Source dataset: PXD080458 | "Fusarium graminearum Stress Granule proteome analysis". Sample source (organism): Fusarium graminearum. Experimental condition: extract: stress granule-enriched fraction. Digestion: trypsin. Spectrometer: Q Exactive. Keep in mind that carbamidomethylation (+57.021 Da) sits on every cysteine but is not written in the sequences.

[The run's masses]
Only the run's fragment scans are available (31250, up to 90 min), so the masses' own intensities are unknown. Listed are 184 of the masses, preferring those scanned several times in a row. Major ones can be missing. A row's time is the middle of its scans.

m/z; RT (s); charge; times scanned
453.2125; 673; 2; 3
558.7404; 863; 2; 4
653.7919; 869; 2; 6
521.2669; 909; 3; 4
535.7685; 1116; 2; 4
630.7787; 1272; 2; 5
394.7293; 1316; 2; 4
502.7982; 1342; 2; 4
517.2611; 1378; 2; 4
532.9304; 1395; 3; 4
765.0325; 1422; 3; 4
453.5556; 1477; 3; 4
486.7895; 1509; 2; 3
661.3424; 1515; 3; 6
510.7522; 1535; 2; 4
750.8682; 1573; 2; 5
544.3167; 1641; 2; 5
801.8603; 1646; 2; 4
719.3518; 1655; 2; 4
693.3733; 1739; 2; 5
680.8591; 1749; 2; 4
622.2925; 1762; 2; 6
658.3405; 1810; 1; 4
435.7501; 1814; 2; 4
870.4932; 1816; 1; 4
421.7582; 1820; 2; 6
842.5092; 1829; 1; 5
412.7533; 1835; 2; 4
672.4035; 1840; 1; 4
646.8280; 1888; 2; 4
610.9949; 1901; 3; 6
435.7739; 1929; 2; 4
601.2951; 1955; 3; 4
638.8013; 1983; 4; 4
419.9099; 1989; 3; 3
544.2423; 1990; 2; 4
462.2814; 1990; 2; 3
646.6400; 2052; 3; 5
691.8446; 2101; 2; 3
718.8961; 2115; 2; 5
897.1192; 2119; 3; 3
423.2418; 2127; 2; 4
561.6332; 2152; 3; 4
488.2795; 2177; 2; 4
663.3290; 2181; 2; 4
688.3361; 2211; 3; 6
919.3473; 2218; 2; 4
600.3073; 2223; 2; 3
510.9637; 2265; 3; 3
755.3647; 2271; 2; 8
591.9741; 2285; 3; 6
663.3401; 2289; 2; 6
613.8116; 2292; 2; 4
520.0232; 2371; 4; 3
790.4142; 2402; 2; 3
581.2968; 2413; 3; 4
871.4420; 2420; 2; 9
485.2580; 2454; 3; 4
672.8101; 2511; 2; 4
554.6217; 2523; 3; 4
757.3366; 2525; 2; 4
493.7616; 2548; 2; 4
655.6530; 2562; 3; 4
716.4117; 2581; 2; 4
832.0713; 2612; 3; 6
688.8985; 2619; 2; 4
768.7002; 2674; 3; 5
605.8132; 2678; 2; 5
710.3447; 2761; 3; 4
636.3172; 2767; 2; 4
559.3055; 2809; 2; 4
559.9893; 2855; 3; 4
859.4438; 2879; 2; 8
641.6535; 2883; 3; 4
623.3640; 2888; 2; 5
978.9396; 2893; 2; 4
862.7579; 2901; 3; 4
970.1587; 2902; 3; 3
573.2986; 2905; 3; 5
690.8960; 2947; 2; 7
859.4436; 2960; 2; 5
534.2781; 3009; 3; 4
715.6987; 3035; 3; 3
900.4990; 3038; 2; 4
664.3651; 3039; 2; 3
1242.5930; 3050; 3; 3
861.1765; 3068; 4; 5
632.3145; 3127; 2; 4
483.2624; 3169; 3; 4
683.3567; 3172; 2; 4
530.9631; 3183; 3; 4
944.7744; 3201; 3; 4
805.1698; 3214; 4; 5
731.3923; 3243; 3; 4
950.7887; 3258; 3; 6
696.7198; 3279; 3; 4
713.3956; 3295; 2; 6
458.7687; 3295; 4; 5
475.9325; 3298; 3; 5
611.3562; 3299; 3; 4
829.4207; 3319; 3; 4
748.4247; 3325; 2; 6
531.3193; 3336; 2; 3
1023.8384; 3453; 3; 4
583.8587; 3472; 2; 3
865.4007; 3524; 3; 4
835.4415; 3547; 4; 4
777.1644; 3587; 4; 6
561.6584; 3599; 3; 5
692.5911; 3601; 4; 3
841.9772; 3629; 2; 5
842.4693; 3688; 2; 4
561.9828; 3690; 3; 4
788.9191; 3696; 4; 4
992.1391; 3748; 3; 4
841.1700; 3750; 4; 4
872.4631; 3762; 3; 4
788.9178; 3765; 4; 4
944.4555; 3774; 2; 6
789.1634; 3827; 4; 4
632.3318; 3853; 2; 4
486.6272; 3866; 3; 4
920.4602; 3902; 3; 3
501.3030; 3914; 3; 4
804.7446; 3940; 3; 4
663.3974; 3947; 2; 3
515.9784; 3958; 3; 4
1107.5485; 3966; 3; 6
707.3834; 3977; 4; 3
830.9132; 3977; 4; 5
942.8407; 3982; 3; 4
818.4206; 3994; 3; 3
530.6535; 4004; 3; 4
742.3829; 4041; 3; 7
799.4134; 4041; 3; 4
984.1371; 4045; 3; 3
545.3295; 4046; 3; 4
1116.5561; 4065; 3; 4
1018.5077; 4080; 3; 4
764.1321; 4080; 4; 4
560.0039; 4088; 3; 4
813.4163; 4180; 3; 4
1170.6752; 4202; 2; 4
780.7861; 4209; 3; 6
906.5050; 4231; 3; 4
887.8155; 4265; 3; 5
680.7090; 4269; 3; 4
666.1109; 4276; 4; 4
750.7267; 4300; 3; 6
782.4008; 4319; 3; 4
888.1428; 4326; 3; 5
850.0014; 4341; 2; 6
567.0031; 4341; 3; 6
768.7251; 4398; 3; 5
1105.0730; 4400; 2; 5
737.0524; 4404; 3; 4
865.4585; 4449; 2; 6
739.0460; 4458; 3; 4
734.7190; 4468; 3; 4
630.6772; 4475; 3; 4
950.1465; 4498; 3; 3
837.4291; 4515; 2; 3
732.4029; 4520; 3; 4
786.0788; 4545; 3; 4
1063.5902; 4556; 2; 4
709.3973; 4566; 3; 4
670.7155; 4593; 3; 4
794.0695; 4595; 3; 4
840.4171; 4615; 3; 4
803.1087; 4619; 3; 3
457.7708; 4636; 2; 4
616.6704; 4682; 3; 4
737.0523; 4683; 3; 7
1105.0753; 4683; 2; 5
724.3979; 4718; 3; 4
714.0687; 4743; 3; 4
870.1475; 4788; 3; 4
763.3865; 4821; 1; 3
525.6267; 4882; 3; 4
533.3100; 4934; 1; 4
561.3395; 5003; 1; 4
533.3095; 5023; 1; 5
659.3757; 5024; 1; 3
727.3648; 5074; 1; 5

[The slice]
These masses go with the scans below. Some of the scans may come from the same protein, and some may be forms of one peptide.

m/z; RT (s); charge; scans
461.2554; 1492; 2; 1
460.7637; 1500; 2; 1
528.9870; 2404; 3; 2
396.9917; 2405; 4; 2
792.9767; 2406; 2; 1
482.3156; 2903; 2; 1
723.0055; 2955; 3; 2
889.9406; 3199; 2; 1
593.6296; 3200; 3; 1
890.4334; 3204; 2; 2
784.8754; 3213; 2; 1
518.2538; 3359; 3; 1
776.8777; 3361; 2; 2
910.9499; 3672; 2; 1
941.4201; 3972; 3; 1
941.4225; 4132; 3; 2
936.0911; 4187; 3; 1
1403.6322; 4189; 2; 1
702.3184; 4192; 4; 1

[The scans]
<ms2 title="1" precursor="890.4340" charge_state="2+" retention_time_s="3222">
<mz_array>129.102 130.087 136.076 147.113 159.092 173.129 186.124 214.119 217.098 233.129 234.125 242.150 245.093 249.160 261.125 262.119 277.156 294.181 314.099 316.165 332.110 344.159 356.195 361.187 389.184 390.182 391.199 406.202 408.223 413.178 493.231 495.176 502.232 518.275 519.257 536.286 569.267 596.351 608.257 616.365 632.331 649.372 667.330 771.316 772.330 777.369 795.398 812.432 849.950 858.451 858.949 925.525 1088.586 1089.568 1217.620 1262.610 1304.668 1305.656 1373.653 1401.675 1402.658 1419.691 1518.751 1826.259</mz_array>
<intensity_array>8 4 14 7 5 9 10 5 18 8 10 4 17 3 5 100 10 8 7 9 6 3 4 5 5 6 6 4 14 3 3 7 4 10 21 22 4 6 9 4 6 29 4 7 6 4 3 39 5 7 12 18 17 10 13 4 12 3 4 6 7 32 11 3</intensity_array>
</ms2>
Sequence: FNVN(deam)SEYLYIQNFK (prob. 90%)
Protein: End binding 1 protein (FUG_LOCUS103818, A0A1B0P444, Gibberella zeae)
Fragment matches:
* 147.113 = y1
* 294.181 = y2
* 408.223 = y3
* 536.286 = y4
* 649.372 = y5
* 812.432 = y6
* 925.525 = y7
* 1088.586 = y8
* 1217.620 = y9
* 1304.668 = y10
* 1419.691 = y11
* 1518.751 = y12
* 262.119 = b2
* 361.187 = b3
* 129.102 = y1-18
* 130.087 = y1-17
* 277.156 = y2-17
* 391.199 = y3-17
* 518.275 = y4-18
* 519.257 = y4-17
* 632.331 = y5-17
* 795.398 = y6-17
* 1401.675 = y11-18
* 1402.658 = y11-17
* 245.093 = b2-17
* 344.159 = b3-17
* 234.125 = a2
* 186.124 = internal-NV-28
* 214.119 = internal-NV
* 242.150 = internal-IQ
* 314.099 = internal-N(deam)SE-18
* 332.110 = internal-N(deam)SE
* 356.195 = internal-IQN
* 406.202 = internal-EYL
* 493.231 = internal-SEYL
* 495.176 = internal-N(deam)SEY
* 136.076 = immonium Y

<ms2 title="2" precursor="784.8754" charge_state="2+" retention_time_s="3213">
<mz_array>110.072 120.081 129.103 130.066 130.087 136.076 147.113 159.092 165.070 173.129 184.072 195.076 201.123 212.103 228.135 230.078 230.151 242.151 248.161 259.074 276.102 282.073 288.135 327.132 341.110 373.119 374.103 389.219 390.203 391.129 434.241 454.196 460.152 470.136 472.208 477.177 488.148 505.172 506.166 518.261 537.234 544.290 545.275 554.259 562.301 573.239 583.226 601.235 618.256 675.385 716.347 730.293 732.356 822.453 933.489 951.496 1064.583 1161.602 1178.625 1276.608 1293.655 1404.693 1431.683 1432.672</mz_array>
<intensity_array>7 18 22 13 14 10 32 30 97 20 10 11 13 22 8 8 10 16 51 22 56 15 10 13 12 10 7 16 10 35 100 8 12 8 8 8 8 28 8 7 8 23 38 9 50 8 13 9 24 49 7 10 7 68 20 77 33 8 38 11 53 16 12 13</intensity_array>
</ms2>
Sequence: M(ox)QDNLEFLQWTK (prob. 99%)
Protein: End binding 1 protein (FUG_LOCUS103818, A0A1B0P444, Gibberella zeae)
Fragment matches:
* 147.113 = y1
* 248.161 = y2
* 434.241 = y3
* 562.301 = y4
* 675.385 = y5
* 822.453 = y6
* 951.496 = y7
* 1064.583 = y8
* 1178.625 = y9
* 1293.655 = y10
* 276.102 = b2
* 391.129 = b3
* 505.172 = b4
* 618.256 = b5
* 129.103 = y1-18
* 130.087 = y1-17
* 230.151 = y2-18
* 544.290 = y4-18
* 545.275 = y4-17
* 933.489 = y7-18
* 1161.602 = y9-17
* 1404.693 = y11-17
* 212.103 = b2-64
* 259.074 = b2-17
* 327.132 = b3-64
* 373.119 = b3-18
* 374.103 = b3-17
* 488.148 = b4-17
* 554.259 = b5-64
* 601.235 = b5-17
* 477.177 = a4
* 228.135 = internal-NL
* 230.078 = internal-DN
* 242.151 = internal-LQ
* 288.135 = internal-WT
* 389.219 = internal-FLQ
* 390.203 = internal-LEF
* 472.208 = internal-DNLE
* 518.261 = internal-EFLQ
* 120.081 = immonium F
* 159.092 = immonium W

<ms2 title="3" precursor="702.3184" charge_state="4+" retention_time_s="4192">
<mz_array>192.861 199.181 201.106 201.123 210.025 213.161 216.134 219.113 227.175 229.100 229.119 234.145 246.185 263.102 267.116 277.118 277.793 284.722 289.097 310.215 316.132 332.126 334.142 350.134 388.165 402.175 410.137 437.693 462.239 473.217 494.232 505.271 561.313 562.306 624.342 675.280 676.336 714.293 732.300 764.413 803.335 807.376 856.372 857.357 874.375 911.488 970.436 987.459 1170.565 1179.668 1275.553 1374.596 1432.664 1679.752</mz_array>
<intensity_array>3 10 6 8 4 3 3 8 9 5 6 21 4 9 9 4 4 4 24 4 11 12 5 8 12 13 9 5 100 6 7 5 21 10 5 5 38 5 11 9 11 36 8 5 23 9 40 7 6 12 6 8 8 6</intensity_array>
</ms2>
Sequence: VEQCGTGAALCQVFDSIYMDVPMSK (prob. 99%)
Protein: End binding 1 protein (FUG_LOCUS103818, A0A1B0P444, Gibberella zeae)
Fragment matches:
* 234.145 = y2
* 462.239 = y4
* 561.313 = y5
* 676.336 = y6
* 807.376 = y7
* 970.436 = y8
* 1170.565 = y10
* 1432.664 = y12
* 229.119 = b2
* 675.280 = b6
* 732.300 = b7
* 803.335 = b8
* 874.375 = b9
* 987.459 = b10
* 1275.553 = b12
* 1374.596 = b13
* 216.134 = y2-18
* 714.293 = b7-18
* 856.372 = b9-18
* 857.357 = b9-17
* 201.123 = a2
* 201.106 = internal-PM-28
* 229.100 = internal-PM
* 263.102 = internal-FD
* 289.097 = internal-QC
* 316.132 = internal-PMS
* 332.126 = internal-FDS-18
* 350.134 = internal-FDS
* 388.165 = internal-CQV
* 410.137 = internal-YMD
* 473.217 = internal-ALCQ

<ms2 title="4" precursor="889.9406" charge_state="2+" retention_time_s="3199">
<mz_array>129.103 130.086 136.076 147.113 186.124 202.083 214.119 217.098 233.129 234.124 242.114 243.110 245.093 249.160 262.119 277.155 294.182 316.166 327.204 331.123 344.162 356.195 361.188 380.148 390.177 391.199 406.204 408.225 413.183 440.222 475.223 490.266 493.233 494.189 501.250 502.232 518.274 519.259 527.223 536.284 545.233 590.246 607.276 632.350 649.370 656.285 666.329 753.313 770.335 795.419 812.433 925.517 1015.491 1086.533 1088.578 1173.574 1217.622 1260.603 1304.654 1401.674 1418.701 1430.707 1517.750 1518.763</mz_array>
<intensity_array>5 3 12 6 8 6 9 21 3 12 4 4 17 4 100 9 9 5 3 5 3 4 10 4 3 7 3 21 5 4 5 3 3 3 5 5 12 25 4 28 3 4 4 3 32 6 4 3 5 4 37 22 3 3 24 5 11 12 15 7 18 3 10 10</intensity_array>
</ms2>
Compared with scan 1, this peptide measures about 0.99 Da lighter. Recurring here: scan 1's y3, y4, y5, y6, y7, y8, y9 and y10. Shifted by that mass: scan 1's y11 to 1418.701.
Sequence: FNVNSEYLYIQNFK (prob. 99%)
Protein: End binding 1 protein (FUG_LOCUS103818, A0A1B0P444, Gibberella zeae)
Fragment matches:
* 147.113 = y1
* 294.182 = y2
* 408.225 = y3
* 536.284 = y4
* 649.370 = y5
* 812.433 = y6
* 925.517 = y7
* 1088.578 = y8
* 1217.622 = y9
* 1304.654 = y10
* 1418.701 = y11
* 262.119 = b2
* 361.188 = b3
* 129.103 = y1-18
* 130.086 = y1-17
* 277.155 = y2-17
* 391.199 = y3-17
* 518.274 = y4-18
* 519.259 = y4-17
* 1401.674 = y11-17
* 245.093 = b2-17
* 344.162 = b3-17
* 545.233 = b5-17
* 234.124 = a2
* 186.124 = internal-NV-28
* 202.083 = internal-NS
* 214.119 = internal-NV
* 243.110 = internal-QN
* 331.123 = internal-NSE
* 356.195 = internal-IQN
* 380.148 = internal-SEY
* 390.177 = internal-QNF
* 440.222 = internal-YLY
* 493.233 = internal-SEYL
* 494.189 = internal-NSEY
* 136.076 = immonium Y
Probably mixed in: YPSGISSALNYTWYR [z=2] - y8 1086.533, y9 1173.574, y10 1260.603, y12 1430.707, y13 1517.750

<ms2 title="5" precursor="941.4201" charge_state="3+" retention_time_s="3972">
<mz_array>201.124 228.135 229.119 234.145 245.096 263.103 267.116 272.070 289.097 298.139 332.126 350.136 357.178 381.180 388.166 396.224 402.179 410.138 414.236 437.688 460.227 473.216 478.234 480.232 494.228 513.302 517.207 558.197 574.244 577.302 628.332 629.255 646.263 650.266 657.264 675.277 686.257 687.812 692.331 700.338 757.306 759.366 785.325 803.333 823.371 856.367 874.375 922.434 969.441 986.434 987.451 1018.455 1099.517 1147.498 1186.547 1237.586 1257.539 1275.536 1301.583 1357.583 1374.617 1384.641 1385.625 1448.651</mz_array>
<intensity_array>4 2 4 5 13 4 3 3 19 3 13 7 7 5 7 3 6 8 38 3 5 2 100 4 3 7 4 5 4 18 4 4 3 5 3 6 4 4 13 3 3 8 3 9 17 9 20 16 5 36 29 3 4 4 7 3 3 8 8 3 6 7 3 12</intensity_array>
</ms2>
Compared with scan 3, the neutral mass is about 15.99 Da heavier. The peaks in common include scan 3's b2, b6, b8, b9, b10, b12, b13 and y2. Shifted by that mass: scan 3's y4 to 478.234, y5 to 577.302, y6 to 692.331, y7 to 823.371, y8 to 986.434.
Sequence: VEQCGTGAALCQVFDSIYMDVPM(ox)SK (prob. 99%)
Protein: End binding 1 protein (FUG_LOCUS103818, A0A1B0P444, Gibberella zeae)
Fragment matches:
* 234.145 = y2
* 381.180 = y3
* 478.234 = y4
* 577.302 = y5
* 692.331 = y6
* 823.371 = y7
* 986.434 = y8
* 1099.517 = y9
* 1186.547 = y10
* 1301.583 = y11
* 1448.651 = y12
* 229.119 = b2
* 357.178 = b3
* 517.207 = b4
* 675.277 = b6
* 803.333 = b8
* 874.375 = b9
* 987.451 = b10
* 1147.498 = b11
* 1275.536 = b12
* 1374.617 = b13
* 414.236 = y4-64
* 460.227 = y4-18
* 513.302 = y5-64
* 628.332 = y6-64
* 922.434 = y8-64
* 1237.586 = y11-64
* 1384.641 = y12-64
* 657.264 = b6-18
* 785.325 = b8-18
* 856.367 = b9-18
* 969.441 = b10-18
* 1257.539 = b12-18
* 1357.583 = b13-17
* 201.124 = a2
* 228.135 = internal-QV
* 245.096 = internal-PM(ox)
* 263.103 = internal-FD
* 289.097 = internal-QC
* 332.126 = internal-PM(ox)S
* 350.136 = internal-FDS
* 388.166 = internal-CQV
* 402.179 = internal-LCQ
* 410.138 = internal-YMD
* 473.216 = internal-ALCQ

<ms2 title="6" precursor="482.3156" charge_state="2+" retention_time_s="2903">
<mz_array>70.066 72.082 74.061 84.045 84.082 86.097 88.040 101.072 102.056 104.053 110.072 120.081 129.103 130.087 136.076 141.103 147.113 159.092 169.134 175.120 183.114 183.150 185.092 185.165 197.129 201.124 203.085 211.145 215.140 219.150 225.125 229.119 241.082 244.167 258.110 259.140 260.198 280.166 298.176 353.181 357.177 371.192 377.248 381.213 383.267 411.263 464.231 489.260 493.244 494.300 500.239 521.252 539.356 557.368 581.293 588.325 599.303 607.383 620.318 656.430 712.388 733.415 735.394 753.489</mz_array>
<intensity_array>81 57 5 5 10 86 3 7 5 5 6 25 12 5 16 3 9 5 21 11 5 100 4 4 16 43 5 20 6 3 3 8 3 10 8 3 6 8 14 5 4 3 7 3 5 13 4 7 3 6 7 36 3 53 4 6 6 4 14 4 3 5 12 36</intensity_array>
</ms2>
Sequence: PIPVPSLIK (prob. 98%)
Protein: End binding 1 protein (FUG_LOCUS103818, A0A1B0P444, Gibberella zeae)
Fragment matches:
* 147.113 = y1
* 260.198 = y2
* 557.368 = y5
* 656.430 = y6
* 753.489 = y7
* 377.248 = y7^2+
* 211.145 = b2
* 129.103 = y1-18
* 130.087 = y1-17
* 539.356 = y5-18
* 183.150 = a2
* 169.134 = internal-PV-28
* 183.114 = internal-SL-18
* 185.092 = internal-PS
* 197.129 = internal-PV
* 201.124 = internal-SL
* 280.166 = internal-PSL-18
* 298.176 = internal-PSL
* 381.213 = internal-PVPS
* 411.263 = internal-PSLI
* 494.300 = internal-PVPSL
* 607.383 = internal-PVPSLI
* 70.066 = immonium P
* 72.082 = immonium V
* 84.082 = immonium K-17
* 86.097 = immonium L/I

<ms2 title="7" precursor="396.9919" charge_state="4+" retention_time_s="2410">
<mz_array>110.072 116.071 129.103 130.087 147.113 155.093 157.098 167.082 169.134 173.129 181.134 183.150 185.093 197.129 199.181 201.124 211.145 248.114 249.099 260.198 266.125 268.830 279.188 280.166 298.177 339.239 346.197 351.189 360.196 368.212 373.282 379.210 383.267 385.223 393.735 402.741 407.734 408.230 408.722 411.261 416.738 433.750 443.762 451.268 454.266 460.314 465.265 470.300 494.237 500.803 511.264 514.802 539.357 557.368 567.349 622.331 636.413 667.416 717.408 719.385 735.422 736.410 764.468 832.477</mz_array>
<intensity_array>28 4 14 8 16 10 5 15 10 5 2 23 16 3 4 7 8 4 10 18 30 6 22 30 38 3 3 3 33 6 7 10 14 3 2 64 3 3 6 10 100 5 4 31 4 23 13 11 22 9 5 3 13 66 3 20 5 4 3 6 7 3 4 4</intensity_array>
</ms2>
Relative to scan 6, this peptide measures about 621.32 Da heavier. Recurring here: that scan's y1, y2 and y5. Shifted by that mass: scan 6's b2 to 832.477 (b7 here).
Sequence: HQIDKPIPVPSLIK (prob. 99%)
Protein: End binding 1 protein (FUG_LOCUS103818, A0A1B0P444, Gibberella zeae)
Fragment matches:
* 147.113 = y1
* 260.198 = y2
* 373.282 = y3
* 460.314 = y4
* 557.368 = y5
* 279.188 = y5^2+
* 266.125 = b2
* 379.210 = b3
* 494.237 = b4
* 622.331 = b5
* 719.385 = b6
* 360.196 = b6^2+
* 832.477 = b7
* 416.738 = b7^2+
* 465.265 = b8^2+
* 514.802 = b9^2+
* 129.103 = y1-18
* 130.087 = y1-17
* 539.357 = y5-18
* 248.114 = b2-18
* 249.099 = b2-17
* 351.189 = b6-18^2+
* 407.734 = b7-18^2+
* 157.098 = internal-PS-28
* 167.082 = internal-PS-18
* 169.134 = internal-PV-28
* 173.129 = internal-SL-28
* 183.150 = internal-PI-28
* 185.093 = internal-PS
* 197.129 = internal-PV
* 201.124 = internal-SL
* 211.145 = internal-PI
* 280.166 = internal-PSL-18
* 298.177 = internal-PSL
* 339.239 = internal-KPI
* 411.261 = internal-PSLI
* 454.266 = internal-IDKP
* 110.072 = immonium H

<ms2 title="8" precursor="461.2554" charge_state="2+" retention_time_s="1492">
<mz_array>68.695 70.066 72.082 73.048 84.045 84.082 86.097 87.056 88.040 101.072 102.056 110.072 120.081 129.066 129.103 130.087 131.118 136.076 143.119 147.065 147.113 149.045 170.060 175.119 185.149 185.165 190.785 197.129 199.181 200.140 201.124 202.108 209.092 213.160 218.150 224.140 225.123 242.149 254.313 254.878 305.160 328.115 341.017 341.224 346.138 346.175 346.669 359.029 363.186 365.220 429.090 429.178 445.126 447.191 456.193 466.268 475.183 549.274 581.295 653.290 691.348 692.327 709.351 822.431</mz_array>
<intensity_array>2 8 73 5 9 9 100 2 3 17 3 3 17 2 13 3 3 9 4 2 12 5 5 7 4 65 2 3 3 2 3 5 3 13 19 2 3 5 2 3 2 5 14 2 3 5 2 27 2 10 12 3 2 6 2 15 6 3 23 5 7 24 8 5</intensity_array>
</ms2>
Sequence: VLQN(deam)TFAK (prob. 99%)
Protein: End binding 1 protein (FUG_LOCUS103818, A0A1B0P444, Gibberella zeae)
Fragment matches:
* 147.113 = y1
* 218.150 = y2
* 365.220 = y3
* 466.268 = y4
* 581.295 = y5
* 709.351 = y6
* 822.431 = y7
* 213.160 = b2
* 129.103 = y1-18
* 130.087 = y1-17
* 200.140 = y2-18
* 201.124 = y2-17
* 225.123 = y4-17^2+
* 691.348 = y6-18
* 692.327 = y6-17
* 346.175 = y6-18^2+
* 346.669 = y6-17^2+
* 185.165 = a2
* 242.149 = internal-LQ
* 72.082 = immonium V
* 84.045 = immonium Q-17
* 84.082 = immonium K-17
* 86.097 = immonium L/I
* 101.072 = immonium Q
* 120.081 = immonium F

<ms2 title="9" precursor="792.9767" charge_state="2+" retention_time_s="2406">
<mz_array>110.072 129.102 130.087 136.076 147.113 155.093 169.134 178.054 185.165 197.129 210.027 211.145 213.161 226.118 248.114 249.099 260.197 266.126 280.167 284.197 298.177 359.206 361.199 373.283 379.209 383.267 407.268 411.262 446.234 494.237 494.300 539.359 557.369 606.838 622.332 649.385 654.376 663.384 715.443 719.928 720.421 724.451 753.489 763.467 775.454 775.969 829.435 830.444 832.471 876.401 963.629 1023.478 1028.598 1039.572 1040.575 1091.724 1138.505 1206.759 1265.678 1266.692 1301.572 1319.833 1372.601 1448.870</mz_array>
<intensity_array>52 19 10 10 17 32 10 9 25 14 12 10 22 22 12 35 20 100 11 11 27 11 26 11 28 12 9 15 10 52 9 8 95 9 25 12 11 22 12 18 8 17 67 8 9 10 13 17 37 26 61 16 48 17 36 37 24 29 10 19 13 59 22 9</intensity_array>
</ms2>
Same neutral mass as scan 7, in a different charge state and at about the same time. Shared peaks include that scan's b3, b4, b5, b7, y1, y2, y3 and y5.
Sequence: HQIDKPIPVPSLIK (prob. 99%)
Protein: End binding 1 protein (FUG_LOCUS103818, A0A1B0P444, Gibberella zeae)
Fragment matches:
* 147.113 = y1
* 260.197 = y2
* 373.283 = y3
* 557.369 = y5
* 753.489 = y7
* 963.629 = y9
* 1091.724 = y10
* 1206.759 = y11
* 1319.833 = y12
* 724.451 = y13^2+
* 266.126 = b2
* 379.209 = b3
* 494.237 = b4
* 622.332 = b5
* 832.471 = b7
* 1028.598 = b9
* 606.838 = b11^2+
* 663.384 = b12^2+
* 719.928 = b13^2+
* 129.102 = y1-18
* 130.087 = y1-17
* 539.359 = y5-18
* 715.443 = y13-18^2+
* 248.114 = b2-18
* 249.099 = b2-17
* 361.199 = b3-18
* 654.376 = b12-18^2+
* 169.134 = internal-PV-28
* 197.129 = internal-PV
* 211.145 = internal-PI
* 280.167 = internal-PSL-18
* 298.177 = internal-PSL
* 407.268 = internal-PIPV
* 411.262 = internal-PSLI
* 494.300 = internal-PVPSL
* 110.072 = immonium H

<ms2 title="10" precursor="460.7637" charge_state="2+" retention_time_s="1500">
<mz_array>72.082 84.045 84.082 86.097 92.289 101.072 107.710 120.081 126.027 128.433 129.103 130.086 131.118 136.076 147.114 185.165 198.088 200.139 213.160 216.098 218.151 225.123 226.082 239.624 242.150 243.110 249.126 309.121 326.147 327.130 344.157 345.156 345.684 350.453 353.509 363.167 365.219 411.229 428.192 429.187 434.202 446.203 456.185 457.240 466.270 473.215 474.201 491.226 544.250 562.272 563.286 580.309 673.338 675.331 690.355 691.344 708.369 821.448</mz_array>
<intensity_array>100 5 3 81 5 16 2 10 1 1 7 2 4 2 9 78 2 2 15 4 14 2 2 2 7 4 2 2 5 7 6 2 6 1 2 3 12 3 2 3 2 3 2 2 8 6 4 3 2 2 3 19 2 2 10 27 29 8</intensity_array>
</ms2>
Compared with scan 8, this peptide measures about 0.98 Da lighter. Shared peaks include scan 8's b2, y1, y2, y3 and y4. Shifted by that mass: scan 8's y5 to 580.309, y6 to 708.369, y7 to 821.448.
Sequence: VLQNTFAK (prob. 99%)
Protein: End binding 1 protein (FUG_LOCUS103818, A0A1B0P444, Gibberella zeae)
Fragment matches:
* 147.114 = y1
* 218.151 = y2
* 365.219 = y3
* 466.270 = y4
* 580.309 = y5
* 708.369 = y6
* 821.448 = y7
* 411.229 = y7^2+
* 213.160 = b2
* 129.103 = y1-18
* 130.086 = y1-17
* 200.139 = y2-18
* 225.123 = y4-17^2+
* 563.286 = y5-17
* 690.355 = y6-18
* 691.344 = y6-17
* 345.684 = y6-18^2+
* 185.165 = a2
* 198.088 = internal-NT-18
* 216.098 = internal-NT
* 242.150 = internal-LQ
* 243.110 = internal-QN
* 249.126 = internal-TF
* 326.147 = internal-QNT-18
* 344.157 = internal-QNT
* 345.156 = internal-NTF-18
* 363.167 = internal-NTF
* 434.202 = internal-NTFA
* 457.240 = internal-LQNT
* 491.226 = internal-QNTF
* 72.082 = immonium V
* 84.045 = immonium Q-17
* 84.082 = immonium K-17
* 86.097 = immonium L/I
* 101.072 = immonium Q
* 120.081 = immonium F

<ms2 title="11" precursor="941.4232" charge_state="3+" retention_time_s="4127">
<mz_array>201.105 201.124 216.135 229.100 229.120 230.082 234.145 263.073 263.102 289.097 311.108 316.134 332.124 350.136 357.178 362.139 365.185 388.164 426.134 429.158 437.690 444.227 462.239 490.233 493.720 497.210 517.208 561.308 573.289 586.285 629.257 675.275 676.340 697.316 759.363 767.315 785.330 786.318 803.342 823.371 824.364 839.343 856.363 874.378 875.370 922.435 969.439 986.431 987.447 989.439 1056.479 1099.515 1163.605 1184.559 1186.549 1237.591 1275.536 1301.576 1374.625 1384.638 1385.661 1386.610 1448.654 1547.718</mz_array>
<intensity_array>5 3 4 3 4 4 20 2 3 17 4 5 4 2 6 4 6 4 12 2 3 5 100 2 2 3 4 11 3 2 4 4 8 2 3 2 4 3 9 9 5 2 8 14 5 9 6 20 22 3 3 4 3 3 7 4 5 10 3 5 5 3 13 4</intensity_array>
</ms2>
The same precursor as scan 5, but 3 min later. A modification may sit on another residue here, which would move the fragments between the two sites. The peaks in common include scan 5's b13, y2, y7, y8, y9, y10, y11 and y12.
Sequence: VEQCGTGAALCQVFDSIYM(ox)DVPMSK (prob. 99%)
Protein: End binding 1 protein (FUG_LOCUS103818, A0A1B0P444, Gibberella zeae)
Fragment matches:
* 234.145 = y2
* 365.185 = y3
* 462.239 = y4
* 561.308 = y5
* 676.340 = y6
* 823.371 = y7
* 986.431 = y8
* 493.720 = y8^2+
* 1099.515 = y9
* 1186.549 = y10
* 1301.576 = y11
* 1448.654 = y12
* 1547.718 = y13
* 229.120 = b2
* 357.178 = b3
* 517.208 = b4
* 675.275 = b6
* 803.342 = b8
* 874.378 = b9
* 987.447 = b10
* 1275.536 = b12
* 1374.625 = b13
* 216.135 = y2-18
* 444.227 = y4-18
* 922.435 = y8-64
* 785.330 = b8-18
* 786.318 = b8-17
* 856.363 = b9-18
* 969.439 = b10-18
* 201.124 = a2
* 201.105 = internal-PM-28
* 229.100 = internal-PM
* 263.073 = internal-M(ox)D
* 263.102 = internal-FD
* 289.097 = internal-QC
* 311.108 = internal-YM(ox)
* 316.134 = internal-PMS
* 332.124 = internal-FDS-18
* 350.136 = internal-FDS
* 362.139 = internal-M(ox)DV
* 388.164 = internal-CQV
* 426.134 = internal-YM(ox)D
* 490.233 = internal-QVFD

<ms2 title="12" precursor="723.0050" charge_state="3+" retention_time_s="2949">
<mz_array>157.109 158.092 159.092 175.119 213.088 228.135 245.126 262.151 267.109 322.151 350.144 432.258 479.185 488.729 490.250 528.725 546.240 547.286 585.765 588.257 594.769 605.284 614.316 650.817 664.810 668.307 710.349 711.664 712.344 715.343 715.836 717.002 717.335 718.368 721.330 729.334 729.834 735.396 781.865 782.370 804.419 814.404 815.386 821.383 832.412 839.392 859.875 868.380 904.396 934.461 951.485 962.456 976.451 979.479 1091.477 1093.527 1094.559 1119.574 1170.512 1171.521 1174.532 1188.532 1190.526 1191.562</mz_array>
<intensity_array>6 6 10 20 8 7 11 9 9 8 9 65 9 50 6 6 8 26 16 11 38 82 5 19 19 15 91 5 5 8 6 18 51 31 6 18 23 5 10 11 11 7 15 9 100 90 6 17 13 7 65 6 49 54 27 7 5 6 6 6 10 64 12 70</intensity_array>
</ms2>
Sequence: RFWDLNFPDHEYDAVSR (prob. 99%)
Protein: End binding 1 protein (FUG_LOCUS103818, A0A1B0P444, Gibberella zeae)
Fragment matches:
* 175.119 = y1
* 262.151 = y2
* 432.258 = y4
* 547.286 = y5
* 710.349 = y6
* 839.392 = y7
* 976.451 = y8
* 488.729 = y8^2+
* 1091.477 = y9
* 546.240 = y9^2+
* 1188.532 = y10
* 594.769 = y10^2+
* 668.307 = y11^2+
* 781.865 = y13^2+
* 605.284 = b4
* 718.368 = b5
* 832.412 = b6
* 979.479 = b7
* 1191.562 = b9
* 664.810 = b10^2+
* 729.334 = b11^2+
* 868.380 = b13^2+
* 157.109 = y1-18
* 158.092 = y1-17
* 245.126 = y2-17
* 821.383 = y7-18
* 1170.512 = y10-18
* 585.765 = y10-18^2+
* 588.257 = b4-17
* 814.404 = b6-18
* 815.386 = b6-17
* 962.456 = b7-17
* 1174.532 = b9-17
* 859.875 = b13-17^2+
* 804.419 = a6
* 951.485 = a7
* 717.002 = precursor-18^3+
* 717.335 = precursor-17^3+
* 213.088 = internal-PD
* 228.135 = internal-LN
* 267.109 = internal-HE
* 159.092 = immonium W
* 729.834 = b11^2+ M+1
* 782.370 = y13^2+ M+1
* 1171.521 = y10-18 M+1

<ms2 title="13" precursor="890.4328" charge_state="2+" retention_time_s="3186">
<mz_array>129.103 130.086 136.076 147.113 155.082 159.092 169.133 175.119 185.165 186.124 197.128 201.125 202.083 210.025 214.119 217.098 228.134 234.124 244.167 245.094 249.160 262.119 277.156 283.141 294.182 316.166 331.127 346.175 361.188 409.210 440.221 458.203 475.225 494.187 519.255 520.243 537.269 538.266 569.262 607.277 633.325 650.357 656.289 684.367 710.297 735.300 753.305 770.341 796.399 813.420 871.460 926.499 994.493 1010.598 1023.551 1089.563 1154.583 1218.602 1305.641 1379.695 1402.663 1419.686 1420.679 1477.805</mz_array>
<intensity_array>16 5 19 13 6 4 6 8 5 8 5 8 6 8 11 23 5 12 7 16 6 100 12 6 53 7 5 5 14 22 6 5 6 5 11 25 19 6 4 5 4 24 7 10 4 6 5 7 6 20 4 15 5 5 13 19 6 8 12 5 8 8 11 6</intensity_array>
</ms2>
The same precursor as scan 1. A modification may sit on another residue here, which would move the fragments between the two sites. The peaks in common include that scan's b2, b3, y1, y2 and y11.
Sequence: FNVNSEYLYIQN(deam)FK (prob. 99%)
Protein: End binding 1 protein (FUG_LOCUS103818, A0A1B0P444, Gibberella zeae)
Fragment matches:
* 147.113 = y1
* 294.182 = y2
* 409.210 = y3
* 537.269 = y4
* 650.357 = y5
* 813.420 = y6
* 926.499 = y7
* 1089.563 = y8
* 1218.602 = y9
* 1305.641 = y10
* 1419.686 = y11
* 262.119 = b2
* 361.188 = b3
* 475.225 = b4
* 129.103 = y1-18
* 130.086 = y1-17
* 277.156 = y2-17
* 519.255 = y4-18
* 520.243 = y4-17
* 633.325 = y5-17
* 796.399 = y6-17
* 1402.663 = y11-17
* 245.094 = b2-17
* 458.203 = b4-17
* 234.124 = a2
* 186.124 = internal-NV-28
* 202.083 = internal-NS
* 214.119 = internal-NV
* 331.127 = internal-NSE
* 440.221 = internal-YLY
* 494.187 = internal-NSEY
* 569.262 = internal-EYLY
* 136.076 = immonium Y
* 1420.679 = y11 M+1

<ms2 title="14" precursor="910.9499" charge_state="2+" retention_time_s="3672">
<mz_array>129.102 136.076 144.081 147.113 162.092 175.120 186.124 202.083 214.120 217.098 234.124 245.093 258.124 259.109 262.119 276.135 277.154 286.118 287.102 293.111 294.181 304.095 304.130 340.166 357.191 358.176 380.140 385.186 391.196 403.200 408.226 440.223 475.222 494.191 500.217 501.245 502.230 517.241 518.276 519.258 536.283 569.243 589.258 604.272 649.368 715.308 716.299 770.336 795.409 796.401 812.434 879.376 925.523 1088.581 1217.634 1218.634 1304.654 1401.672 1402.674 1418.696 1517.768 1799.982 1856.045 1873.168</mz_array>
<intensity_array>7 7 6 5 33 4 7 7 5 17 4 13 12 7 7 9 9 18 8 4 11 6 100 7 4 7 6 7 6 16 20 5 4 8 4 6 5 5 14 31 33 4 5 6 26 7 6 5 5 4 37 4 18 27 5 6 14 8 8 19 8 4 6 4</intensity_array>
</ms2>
Relative to scan 4, the neutral mass is about 42.02 Da heavier. Shared peaks include scan 4's y3, y4, y5, y6, y7, y8, y10 and y11. Moved by the same mass: scan 4's b2 to 304.130, b3 to 403.200.
Sequence: (ac)-FNVNSEYLYIQNFK (prob. 60%)
Protein: End binding 1 protein (FUG_LOCUS103818, A0A1B0P444, Gibberella zeae), if the peptide is right
Fragment matches:
* 147.113 = y1
* 294.181 = y2
* 408.226 = y3
* 536.283 = y4
* 649.368 = y5
* 812.434 = y6
* 925.523 = y7
* 1088.581 = y8
* 1304.654 = y10
* 1418.696 = y11
* 1517.768 = y12
* 304.130 = b2
* 403.200 = b3
* 517.241 = b4
* 604.272 = b5
* 129.102 = y1-18
* 277.154 = y2-17
* 391.196 = y3-17
* 518.276 = y4-18
* 519.258 = y4-17
* 795.409 = y6-17
* 1401.672 = y11-17
* 286.118 = b2-18
* 287.102 = b2-17
* 385.186 = b3-18
* 500.217 = b4-17
* 715.308 = b6-18
* 162.092 = a1
* 276.135 = a2
* 186.124 = internal-NV-28
* 202.083 = internal-NS
* 214.120 = internal-NV
* 234.124 = internal-NF-28
* 262.119 = internal-NF
* 293.111 = internal-EY
* 494.191 = internal-NSEY
* 136.076 = immonium Y
* 1402.674 = y11-17 M+1

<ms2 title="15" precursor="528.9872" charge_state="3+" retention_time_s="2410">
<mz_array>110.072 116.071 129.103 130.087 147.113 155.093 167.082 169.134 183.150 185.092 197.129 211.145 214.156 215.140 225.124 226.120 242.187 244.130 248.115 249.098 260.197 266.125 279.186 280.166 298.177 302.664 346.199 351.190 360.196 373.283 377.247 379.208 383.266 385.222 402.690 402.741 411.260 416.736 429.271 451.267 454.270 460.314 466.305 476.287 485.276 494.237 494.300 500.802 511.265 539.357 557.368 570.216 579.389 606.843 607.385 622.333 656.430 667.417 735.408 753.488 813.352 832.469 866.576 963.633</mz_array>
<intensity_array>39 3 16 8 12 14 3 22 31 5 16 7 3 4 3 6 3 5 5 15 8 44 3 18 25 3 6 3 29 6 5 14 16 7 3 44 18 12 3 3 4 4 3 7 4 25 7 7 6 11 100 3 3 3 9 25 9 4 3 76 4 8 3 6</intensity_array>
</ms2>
The same neutral mass as scan 9, at another charge and at about the same time. Recurring here: that scan's b7, b11^2+, y1, y2, y3, y5, y7 and y9.
Sequence: HQIDKPIPVPSLIK (prob. 99%)
Protein: End binding 1 protein (FUG_LOCUS103818, A0A1B0P444, Gibberella zeae)
Fragment matches:
* 147.113 = y1
* 260.197 = y2
* 373.283 = y3
* 460.314 = y4
* 557.368 = y5
* 279.186 = y5^2+
* 656.430 = y6
* 753.488 = y7
* 377.247 = y7^2+
* 866.576 = y8
* 963.633 = y9
* 266.125 = b2
* 379.208 = b3
* 494.237 = b4
* 622.333 = b5
* 360.196 = b6^2+
* 832.469 = b7
* 416.736 = b7^2+
* 606.843 = b11^2+
* 129.103 = y1-18
* 130.087 = y1-17
* 242.187 = y2-18
* 539.357 = y5-18
* 248.115 = b2-18
* 249.098 = b2-17
* 302.664 = b5-18^2+
* 351.190 = b6-18^2+
* 167.082 = internal-PS-18
* 169.134 = internal-PV-28
* 183.150 = internal-PI-28
* 185.092 = internal-PS
* 197.129 = internal-PV
* 211.145 = internal-PI
* 244.130 = internal-DK
* 280.166 = internal-PSL-18
* 298.177 = internal-PSL
* 411.260 = internal-PSLI
* 454.270 = internal-IDKP
* 485.276 = internal-QIDK
* 494.300 = internal-PVPSL
* 607.385 = internal-PVPSLI
* 110.072 = immonium H

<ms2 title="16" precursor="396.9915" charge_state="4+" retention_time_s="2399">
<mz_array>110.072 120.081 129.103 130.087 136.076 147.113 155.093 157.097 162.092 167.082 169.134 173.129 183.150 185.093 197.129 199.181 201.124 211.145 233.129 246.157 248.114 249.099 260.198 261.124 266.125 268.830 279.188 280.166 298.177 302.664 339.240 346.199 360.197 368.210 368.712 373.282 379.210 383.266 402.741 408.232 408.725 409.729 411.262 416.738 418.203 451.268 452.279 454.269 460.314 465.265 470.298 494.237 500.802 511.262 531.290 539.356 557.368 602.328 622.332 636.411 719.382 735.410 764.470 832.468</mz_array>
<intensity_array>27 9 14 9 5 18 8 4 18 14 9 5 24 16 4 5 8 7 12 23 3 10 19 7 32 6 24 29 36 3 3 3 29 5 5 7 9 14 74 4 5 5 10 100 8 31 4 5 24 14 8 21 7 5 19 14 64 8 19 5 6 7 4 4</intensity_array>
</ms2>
Same precursor as scan 7 and at about the same time. Recurring here: that scan's b7^2+, b8^2+, y1, y2, y3, y4, y5 and y5^2+.
Sequence: HQIDKPIPVPSLIK (prob. 99%)
Protein: End binding 1 protein (FUG_LOCUS103818, A0A1B0P444, Gibberella zeae)
Fragment matches:
* 147.113 = y1
* 260.198 = y2
* 373.282 = y3
* 460.314 = y4
* 557.368 = y5
* 279.188 = y5^2+
* 266.125 = b2
* 379.210 = b3
* 494.237 = b4
* 622.332 = b5
* 719.382 = b6
* 360.197 = b6^2+
* 832.468 = b7
* 416.738 = b7^2+
* 465.265 = b8^2+
* 129.103 = y1-18
* 130.087 = y1-17
* 539.356 = y5-18
* 248.114 = b2-18
* 249.099 = b2-17
* 302.664 = b5-18^2+
* 157.097 = internal-PS-28
* 167.082 = internal-PS-18
* 169.134 = internal-PV-28
* 173.129 = internal-SL-28
* 183.150 = internal-PI-28
* 185.093 = internal-PS
* 197.129 = internal-PV
* 201.124 = internal-SL
* 211.145 = internal-PI
* 280.166 = internal-PSL-18
* 298.177 = internal-PSL
* 339.240 = internal-KPI
* 411.262 = internal-PSLI
* 454.269 = internal-IDKP
* 110.072 = immonium H

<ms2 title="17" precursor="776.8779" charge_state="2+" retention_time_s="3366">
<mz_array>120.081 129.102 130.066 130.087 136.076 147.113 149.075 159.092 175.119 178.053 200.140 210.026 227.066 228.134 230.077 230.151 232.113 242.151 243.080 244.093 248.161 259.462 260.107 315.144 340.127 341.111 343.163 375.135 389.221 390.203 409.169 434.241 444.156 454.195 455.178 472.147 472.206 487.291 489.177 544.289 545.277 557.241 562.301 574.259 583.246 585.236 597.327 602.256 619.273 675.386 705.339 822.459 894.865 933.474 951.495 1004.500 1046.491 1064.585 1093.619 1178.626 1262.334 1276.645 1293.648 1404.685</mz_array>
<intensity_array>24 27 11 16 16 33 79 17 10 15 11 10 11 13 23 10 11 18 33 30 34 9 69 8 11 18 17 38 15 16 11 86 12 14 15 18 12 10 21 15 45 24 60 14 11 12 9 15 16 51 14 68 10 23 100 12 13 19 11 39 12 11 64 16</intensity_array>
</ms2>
Against scan 2, this peptide measures about 16.00 Da lighter. Shared peaks include that scan's y3, y4, y5, y6, y7, y8, y9 and y10. Moved by the same mass: scan 2's b2 to 260.107, b3 to 375.135, b4 to 489.177, b5 to 602.256.
Sequence: MQDNLEFLQWTK (prob. 99%)
Protein: End binding 1 protein (FUG_LOCUS103818, A0A1B0P444, Gibberella zeae)
Fragment matches:
* 147.113 = y1
* 248.161 = y2
* 434.241 = y3
* 562.301 = y4
* 675.386 = y5
* 822.459 = y6
* 951.495 = y7
* 1064.585 = y8
* 1178.626 = y9
* 1293.648 = y10
* 260.107 = b2
* 375.135 = b3
* 489.177 = b4
* 602.256 = b5
* 129.102 = y1-18
* 130.087 = y1-17
* 230.151 = y2-18
* 544.289 = y4-18
* 545.277 = y4-17
* 933.474 = y7-18
* 1404.685 = y11-17
* 243.080 = b2-17
* 472.147 = b4-17
* 585.236 = b5-17
* 232.113 = a2
* 200.140 = internal-NL-28
* 228.134 = internal-NL
* 230.077 = internal-DN
* 242.151 = internal-LQ
* 244.093 = internal-QD
* 315.144 = internal-QW
* 343.163 = internal-DNL
* 389.221 = internal-FLQ
* 390.203 = internal-LEF
* 472.206 = internal-DNLE
* 120.081 = immonium F
* 159.092 = immonium W

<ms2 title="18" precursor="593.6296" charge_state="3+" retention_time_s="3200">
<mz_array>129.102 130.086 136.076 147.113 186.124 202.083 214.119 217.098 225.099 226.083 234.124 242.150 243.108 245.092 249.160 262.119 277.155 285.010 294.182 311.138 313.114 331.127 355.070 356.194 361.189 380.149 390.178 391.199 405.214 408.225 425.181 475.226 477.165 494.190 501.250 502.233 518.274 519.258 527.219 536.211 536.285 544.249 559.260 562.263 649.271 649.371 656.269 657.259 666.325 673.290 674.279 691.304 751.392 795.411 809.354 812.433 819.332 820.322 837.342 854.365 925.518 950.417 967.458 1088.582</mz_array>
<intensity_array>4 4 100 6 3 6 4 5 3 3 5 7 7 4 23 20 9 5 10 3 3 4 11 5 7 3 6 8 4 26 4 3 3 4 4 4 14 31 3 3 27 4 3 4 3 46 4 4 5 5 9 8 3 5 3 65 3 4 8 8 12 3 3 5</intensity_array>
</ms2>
Same neutral mass as scan 4, in a different charge state and at about the same time. Recurring here: that scan's y1, y2, y3, y4, y5, y6, y7 and y8.
Sequence: FNVNSEYLYIQNFK (prob. 99%)
Protein: End binding 1 protein (FUG_LOCUS103818, A0A1B0P444, Gibberella zeae)
Fragment matches:
* 147.113 = y1
* 294.182 = y2
* 408.225 = y3
* 536.285 = y4
* 649.371 = y5
* 812.433 = y6
* 925.518 = y7
* 1088.582 = y8
* 262.119 = b2
* 361.189 = b3
* 475.226 = b4
* 562.263 = b5
* 691.304 = b6
* 854.365 = b7
* 967.458 = b8
* 129.102 = y1-18
* 130.086 = y1-17
* 277.155 = y2-17
* 391.199 = y3-17
* 518.274 = y4-18
* 519.258 = y4-17
* 795.411 = y6-17
* 245.092 = b2-17
* 544.249 = b5-18
* 673.290 = b6-18
* 674.279 = b6-17
* 837.342 = b7-17
* 234.124 = a2
* 186.124 = internal-NV-28
* 202.083 = internal-NS
* 214.119 = internal-NV
* 242.150 = internal-IQ
* 243.108 = internal-QN
* 313.114 = internal-NSE-18
* 331.127 = internal-NSE
* 356.194 = internal-IQN
* 380.149 = internal-SEY
* 390.178 = internal-QNF
* 405.214 = internal-YIQ
* 494.190 = internal-NSEY
* 136.076 = immonium Y

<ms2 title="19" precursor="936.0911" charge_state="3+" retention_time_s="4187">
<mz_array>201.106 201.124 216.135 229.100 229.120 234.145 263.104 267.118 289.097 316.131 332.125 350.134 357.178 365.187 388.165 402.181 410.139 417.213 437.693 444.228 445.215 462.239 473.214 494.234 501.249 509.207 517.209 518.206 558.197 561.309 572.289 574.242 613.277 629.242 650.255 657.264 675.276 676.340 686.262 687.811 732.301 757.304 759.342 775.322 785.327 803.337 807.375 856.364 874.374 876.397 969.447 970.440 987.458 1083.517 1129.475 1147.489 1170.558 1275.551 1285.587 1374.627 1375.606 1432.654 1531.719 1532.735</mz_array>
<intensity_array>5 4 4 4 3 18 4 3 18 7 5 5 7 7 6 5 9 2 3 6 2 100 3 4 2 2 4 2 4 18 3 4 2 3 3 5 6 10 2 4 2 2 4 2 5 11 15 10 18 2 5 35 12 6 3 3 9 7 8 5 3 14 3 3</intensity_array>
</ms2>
Same neutral mass as scan 3, in a different charge state and at about the same time. Recurring here: scan 3's y2, y4, y5, y6, y7, y8, y10 and y12.
Sequence: VEQCGTGAALCQVFDSIYMDVPMSK (prob. 99%)
Protein: End binding 1 protein (FUG_LOCUS103818, A0A1B0P444, Gibberella zeae)
Fragment matches:
* 234.145 = y2
* 365.187 = y3
* 462.239 = y4
* 561.309 = y5
* 676.340 = y6
* 807.375 = y7
* 970.440 = y8
* 1083.517 = y9
* 1170.558 = y10
* 1285.587 = y11
* 1432.654 = y12
* 1531.719 = y13
* 229.120 = b2
* 357.178 = b3
* 517.209 = b4
* 675.276 = b6
* 732.301 = b7
* 803.337 = b8
* 874.374 = b9
* 987.458 = b10
* 1147.489 = b11
* 1275.551 = b12
* 1374.627 = b13
* 216.135 = y2-18
* 444.228 = y4-18
* 445.215 = y4-17
* 657.264 = b6-18
* 785.327 = b8-18
* 856.364 = b9-18
* 969.447 = b10-18
* 1129.475 = b11-18
* 201.124 = a2
* 201.106 = internal-PM-28
* 229.100 = internal-PM
* 263.104 = internal-FD
* 289.097 = internal-QC
* 316.131 = internal-PMS
* 332.125 = internal-FDS-18
* 350.134 = internal-FDS
* 388.165 = internal-CQV
* 402.181 = internal-LCQ
* 410.139 = internal-YMD
* 501.249 = internal-LCQV
* 509.207 = internal-YMDV
* 1532.735 = y13 M+1

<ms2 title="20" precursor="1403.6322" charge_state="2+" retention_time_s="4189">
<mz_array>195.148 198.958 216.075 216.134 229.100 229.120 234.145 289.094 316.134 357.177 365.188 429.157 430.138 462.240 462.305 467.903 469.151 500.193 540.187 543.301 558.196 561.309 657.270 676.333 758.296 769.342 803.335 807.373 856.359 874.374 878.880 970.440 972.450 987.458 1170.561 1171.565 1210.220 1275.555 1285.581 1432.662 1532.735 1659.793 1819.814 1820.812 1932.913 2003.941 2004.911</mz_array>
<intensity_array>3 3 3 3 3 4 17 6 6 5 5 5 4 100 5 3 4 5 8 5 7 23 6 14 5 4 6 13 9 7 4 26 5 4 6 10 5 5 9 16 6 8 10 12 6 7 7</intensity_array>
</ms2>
Same neutral mass as scan 19, in a different charge state and at about the same time. Shared peaks include that scan's y4, y5, y6, y7, y8, y10, y11 and y12.
Sequence: VEQCGTGAALCQVFDSIYMDVPMSK (prob. 99%)
Protein: End binding 1 protein (FUG_LOCUS103818, A0A1B0P444, Gibberella zeae)
Fragment matches:
* 234.145 = y2
* 365.188 = y3
* 462.240 = y4
* 561.309 = y5
* 676.333 = y6
* 807.373 = y7
* 970.440 = y8
* 1170.561 = y10
* 1285.581 = y11
* 1432.662 = y12
* 1659.793 = y14
* 1819.814 = y15
* 1932.913 = y16
* 2003.941 = y17
* 229.120 = b2
* 357.177 = b3
* 803.335 = b8
* 874.374 = b9
* 987.458 = b10
* 1275.555 = b12
* 216.134 = y2-18
* 543.301 = y5-18
* 657.270 = b6-18
* 856.359 = b9-18
* 229.100 = internal-PM
* 316.134 = internal-PMS
* 1820.812 = y15 M+1

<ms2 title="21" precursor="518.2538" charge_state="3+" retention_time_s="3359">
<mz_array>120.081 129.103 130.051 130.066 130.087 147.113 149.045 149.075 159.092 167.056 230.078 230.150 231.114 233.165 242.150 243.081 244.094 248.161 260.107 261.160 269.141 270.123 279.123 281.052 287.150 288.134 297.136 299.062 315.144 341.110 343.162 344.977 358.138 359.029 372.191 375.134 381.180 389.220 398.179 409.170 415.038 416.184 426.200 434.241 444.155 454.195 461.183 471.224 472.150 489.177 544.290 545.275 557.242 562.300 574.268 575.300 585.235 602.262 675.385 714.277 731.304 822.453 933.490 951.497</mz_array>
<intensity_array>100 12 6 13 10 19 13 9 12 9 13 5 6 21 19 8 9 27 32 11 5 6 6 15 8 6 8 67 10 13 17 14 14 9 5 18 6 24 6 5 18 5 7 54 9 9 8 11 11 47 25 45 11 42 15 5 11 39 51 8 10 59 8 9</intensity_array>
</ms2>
Same neutral mass as scan 17, at another charge and at about the same time. Recurring here: scan 17's b5, y1, y2, y3, y4, y5, y6 and y7.
Sequence: MQDNLEFLQWTK (prob. 99%)
Protein: End binding 1 protein (FUG_LOCUS103818, A0A1B0P444, Gibberella zeae)
Fragment matches:
* 147.113 = y1
* 248.161 = y2
* 434.241 = y3
* 562.300 = y4
* 675.385 = y5
* 822.453 = y6
* 951.497 = y7
* 260.107 = b2
* 375.134 = b3
* 489.177 = b4
* 602.262 = b5
* 731.304 = b6
* 129.103 = y1-18
* 130.087 = y1-17
* 230.150 = y2-18
* 544.290 = y4-18
* 545.275 = y4-17
* 933.490 = y7-18
* 243.081 = b2-17
* 472.150 = b4-17
* 585.235 = b5-17
* 714.277 = b6-17
* 461.183 = a4
* 574.268 = a5
* 230.078 = internal-DN
* 233.165 = internal-FL-28
* 242.150 = internal-LQ
* 244.094 = internal-QD
* 261.160 = internal-FL
* 270.123 = internal-WT-18
* 287.150 = internal-QW-28
* 288.134 = internal-WT
* 315.144 = internal-QW
* 343.162 = internal-DNL
* 358.138 = internal-QDN
* 389.220 = internal-FLQ
* 471.224 = internal-QDNL
* 575.300 = internal-FLQW
* 120.081 = immonium F
* 159.092 = immonium W

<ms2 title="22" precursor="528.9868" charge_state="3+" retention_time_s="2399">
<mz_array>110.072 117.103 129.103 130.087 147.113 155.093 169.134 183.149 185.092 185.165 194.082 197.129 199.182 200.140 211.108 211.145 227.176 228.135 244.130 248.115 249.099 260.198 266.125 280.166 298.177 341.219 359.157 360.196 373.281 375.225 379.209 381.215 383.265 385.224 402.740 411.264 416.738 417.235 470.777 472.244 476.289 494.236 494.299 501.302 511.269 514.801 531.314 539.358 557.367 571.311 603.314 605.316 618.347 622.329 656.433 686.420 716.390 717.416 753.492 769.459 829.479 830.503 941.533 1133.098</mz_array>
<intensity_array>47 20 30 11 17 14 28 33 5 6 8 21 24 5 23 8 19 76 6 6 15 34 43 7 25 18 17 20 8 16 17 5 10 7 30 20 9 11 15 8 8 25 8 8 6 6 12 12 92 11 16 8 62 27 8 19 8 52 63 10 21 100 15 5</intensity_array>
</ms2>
The same neutral mass as scan 7, at another charge and at about the same time. The peaks in common include scan 7's b5, b6^2+, b7^2+, b9^2+, y1, y2, y3 and y5.
Sequence: HQIDKPIPVPSLIK (prob. 99%)
Protein: End binding 1 protein (FUG_LOCUS103818, A0A1B0P444, Gibberella zeae)
Fragment matches:
* 147.113 = y1
* 260.198 = y2
* 373.281 = y3
* 557.367 = y5
* 656.433 = y6
* 753.492 = y7
* 266.125 = b2
* 379.209 = b3
* 494.236 = b4
* 622.329 = b5
* 360.196 = b6^2+
* 416.738 = b7^2+
* 514.801 = b9^2+
* 129.103 = y1-18
* 130.087 = y1-17
* 539.358 = y5-18
* 248.115 = b2-18
* 249.099 = b2-17
* 280.166 = internal-PSL-18
* 298.177 = internal-PSL
* 381.215 = internal-PVPS
* 494.299 = internal-PVPSL
* 110.072 = immonium H

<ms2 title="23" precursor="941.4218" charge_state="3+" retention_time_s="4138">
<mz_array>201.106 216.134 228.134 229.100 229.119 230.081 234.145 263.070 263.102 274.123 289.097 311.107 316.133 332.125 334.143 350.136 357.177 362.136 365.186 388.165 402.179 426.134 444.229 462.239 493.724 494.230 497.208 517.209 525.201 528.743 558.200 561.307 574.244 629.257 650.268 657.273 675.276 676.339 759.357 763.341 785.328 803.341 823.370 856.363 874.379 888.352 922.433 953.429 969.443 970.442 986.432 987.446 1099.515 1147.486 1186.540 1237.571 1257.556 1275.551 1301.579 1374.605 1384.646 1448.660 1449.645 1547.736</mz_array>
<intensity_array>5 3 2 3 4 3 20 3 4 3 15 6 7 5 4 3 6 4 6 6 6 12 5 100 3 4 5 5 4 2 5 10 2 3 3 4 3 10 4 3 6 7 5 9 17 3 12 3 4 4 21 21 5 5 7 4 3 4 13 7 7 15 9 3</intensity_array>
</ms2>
Same precursor as scan 11 and at about the same time. The peaks in common include scan 11's y7, y8, y8^2+, y9, y10, y11, y12 and y13.
Sequence: VEQCGTGAALCQVFDSIYM(ox)DVPMSK (prob. 99%)
Protein: End binding 1 protein (FUG_LOCUS103818, A0A1B0P444, Gibberella zeae)
Fragment matches:
* 234.145 = y2
* 365.186 = y3
* 462.239 = y4
* 561.307 = y5
* 676.339 = y6
* 823.370 = y7
* 986.432 = y8
* 493.724 = y8^2+
* 1099.515 = y9
* 1186.540 = y10
* 1301.579 = y11
* 1448.660 = y12
* 1547.736 = y13
* 229.119 = b2
* 357.177 = b3
* 517.209 = b4
* 675.276 = b6
* 803.341 = b8
* 874.379 = b9
* 987.446 = b10
* 1147.486 = b11
* 1275.551 = b12
* 1374.605 = b13
* 216.134 = y2-18
* 444.229 = y4-18
* 922.433 = y8-64
* 1384.646 = y12-64
* 657.273 = b6-18
* 785.328 = b8-18
* 856.363 = b9-18
* 969.443 = b10-18
* 970.442 = b10-17
* 1257.556 = b12-18
* 201.106 = internal-PM-28
* 228.134 = internal-QV
* 229.100 = internal-PM
* 263.070 = internal-M(ox)D
* 263.102 = internal-FD
* 274.123 = internal-LC
* 289.097 = internal-QC
* 311.107 = internal-YM(ox)
* 316.133 = internal-PMS
* 332.125 = internal-FDS-18
* 350.136 = internal-FDS
* 362.136 = internal-M(ox)DV
* 388.165 = internal-CQV
* 402.179 = internal-LCQ
* 426.134 = internal-YM(ox)D
* 525.201 = internal-YM(ox)DV

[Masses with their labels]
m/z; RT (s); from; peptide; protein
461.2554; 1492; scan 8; VLQN(deam)TFAK; End binding 1 protein (A0A1B0P444)
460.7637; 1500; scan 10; VLQNTFAK; End binding 1 protein (A0A1B0P444)
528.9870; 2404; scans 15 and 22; HQIDKPIPVPSLIK; End binding 1 protein (A0A1B0P444)
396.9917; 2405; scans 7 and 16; HQIDKPIPVPSLIK; End binding 1 protein (A0A1B0P444)
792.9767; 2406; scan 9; HQIDKPIPVPSLIK; End binding 1 protein (A0A1B0P444)
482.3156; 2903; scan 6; PIPVPSLIK; End binding 1 protein (A0A1B0P444)
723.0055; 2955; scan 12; RFWDLNFPDHEYDAVSR; End binding 1 protein (A0A1B0P444)
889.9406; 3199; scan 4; FNVNSEYLYIQNFK; End binding 1 protein (A0A1B0P444)
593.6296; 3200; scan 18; FNVNSEYLYIQNFK; End binding 1 protein (A0A1B0P444)
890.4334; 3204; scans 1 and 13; FNVNSEYLYIQN(deam)FK; End binding 1 protein (A0A1B0P444)
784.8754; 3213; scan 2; M(ox)QDNLEFLQWTK; End binding 1 protein (A0A1B0P444)
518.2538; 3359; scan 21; MQDNLEFLQWTK; End binding 1 protein (A0A1B0P444)
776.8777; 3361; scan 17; MQDNLEFLQWTK; End binding 1 protein (A0A1B0P444)
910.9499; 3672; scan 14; (ac)-FNVNSEYLYIQNFK (uncertain); End binding 1 protein (A0A1B0P444), if the peptide is right
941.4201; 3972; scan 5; VEQCGTGAALCQVFDSIYMDVPM(ox)SK; End binding 1 protein (A0A1B0P444)
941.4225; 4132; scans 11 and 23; VEQCGTGAALCQVFDSIYM(ox)DVPMSK; End binding 1 protein (A0A1B0P444)
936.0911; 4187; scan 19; VEQCGTGAALCQVFDSIYMDVPMSK; End binding 1 protein (A0A1B0P444)
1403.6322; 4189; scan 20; VEQCGTGAALCQVFDSIYMDVPMSK; End binding 1 protein (A0A1B0P444)
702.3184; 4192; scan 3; VEQCGTGAALCQVFDSIYMDVPMSK; End binding 1 protein (A0A1B0P444)

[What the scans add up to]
- Scans 1, 2, 3, 4, 5, 6, 7, 8, 9, 10, 11, 12, 13, 15, 16, 17, 18, 19, 20, 21, 22 and 23: 7 peptides of End binding 1 protein (FUG_LOCUS103818, A0A1B0P444, Gibberella zeae). These scans cover residues 23-47, 50-85 and 88-116 of its 241 residues. Scan 14 may belong here too.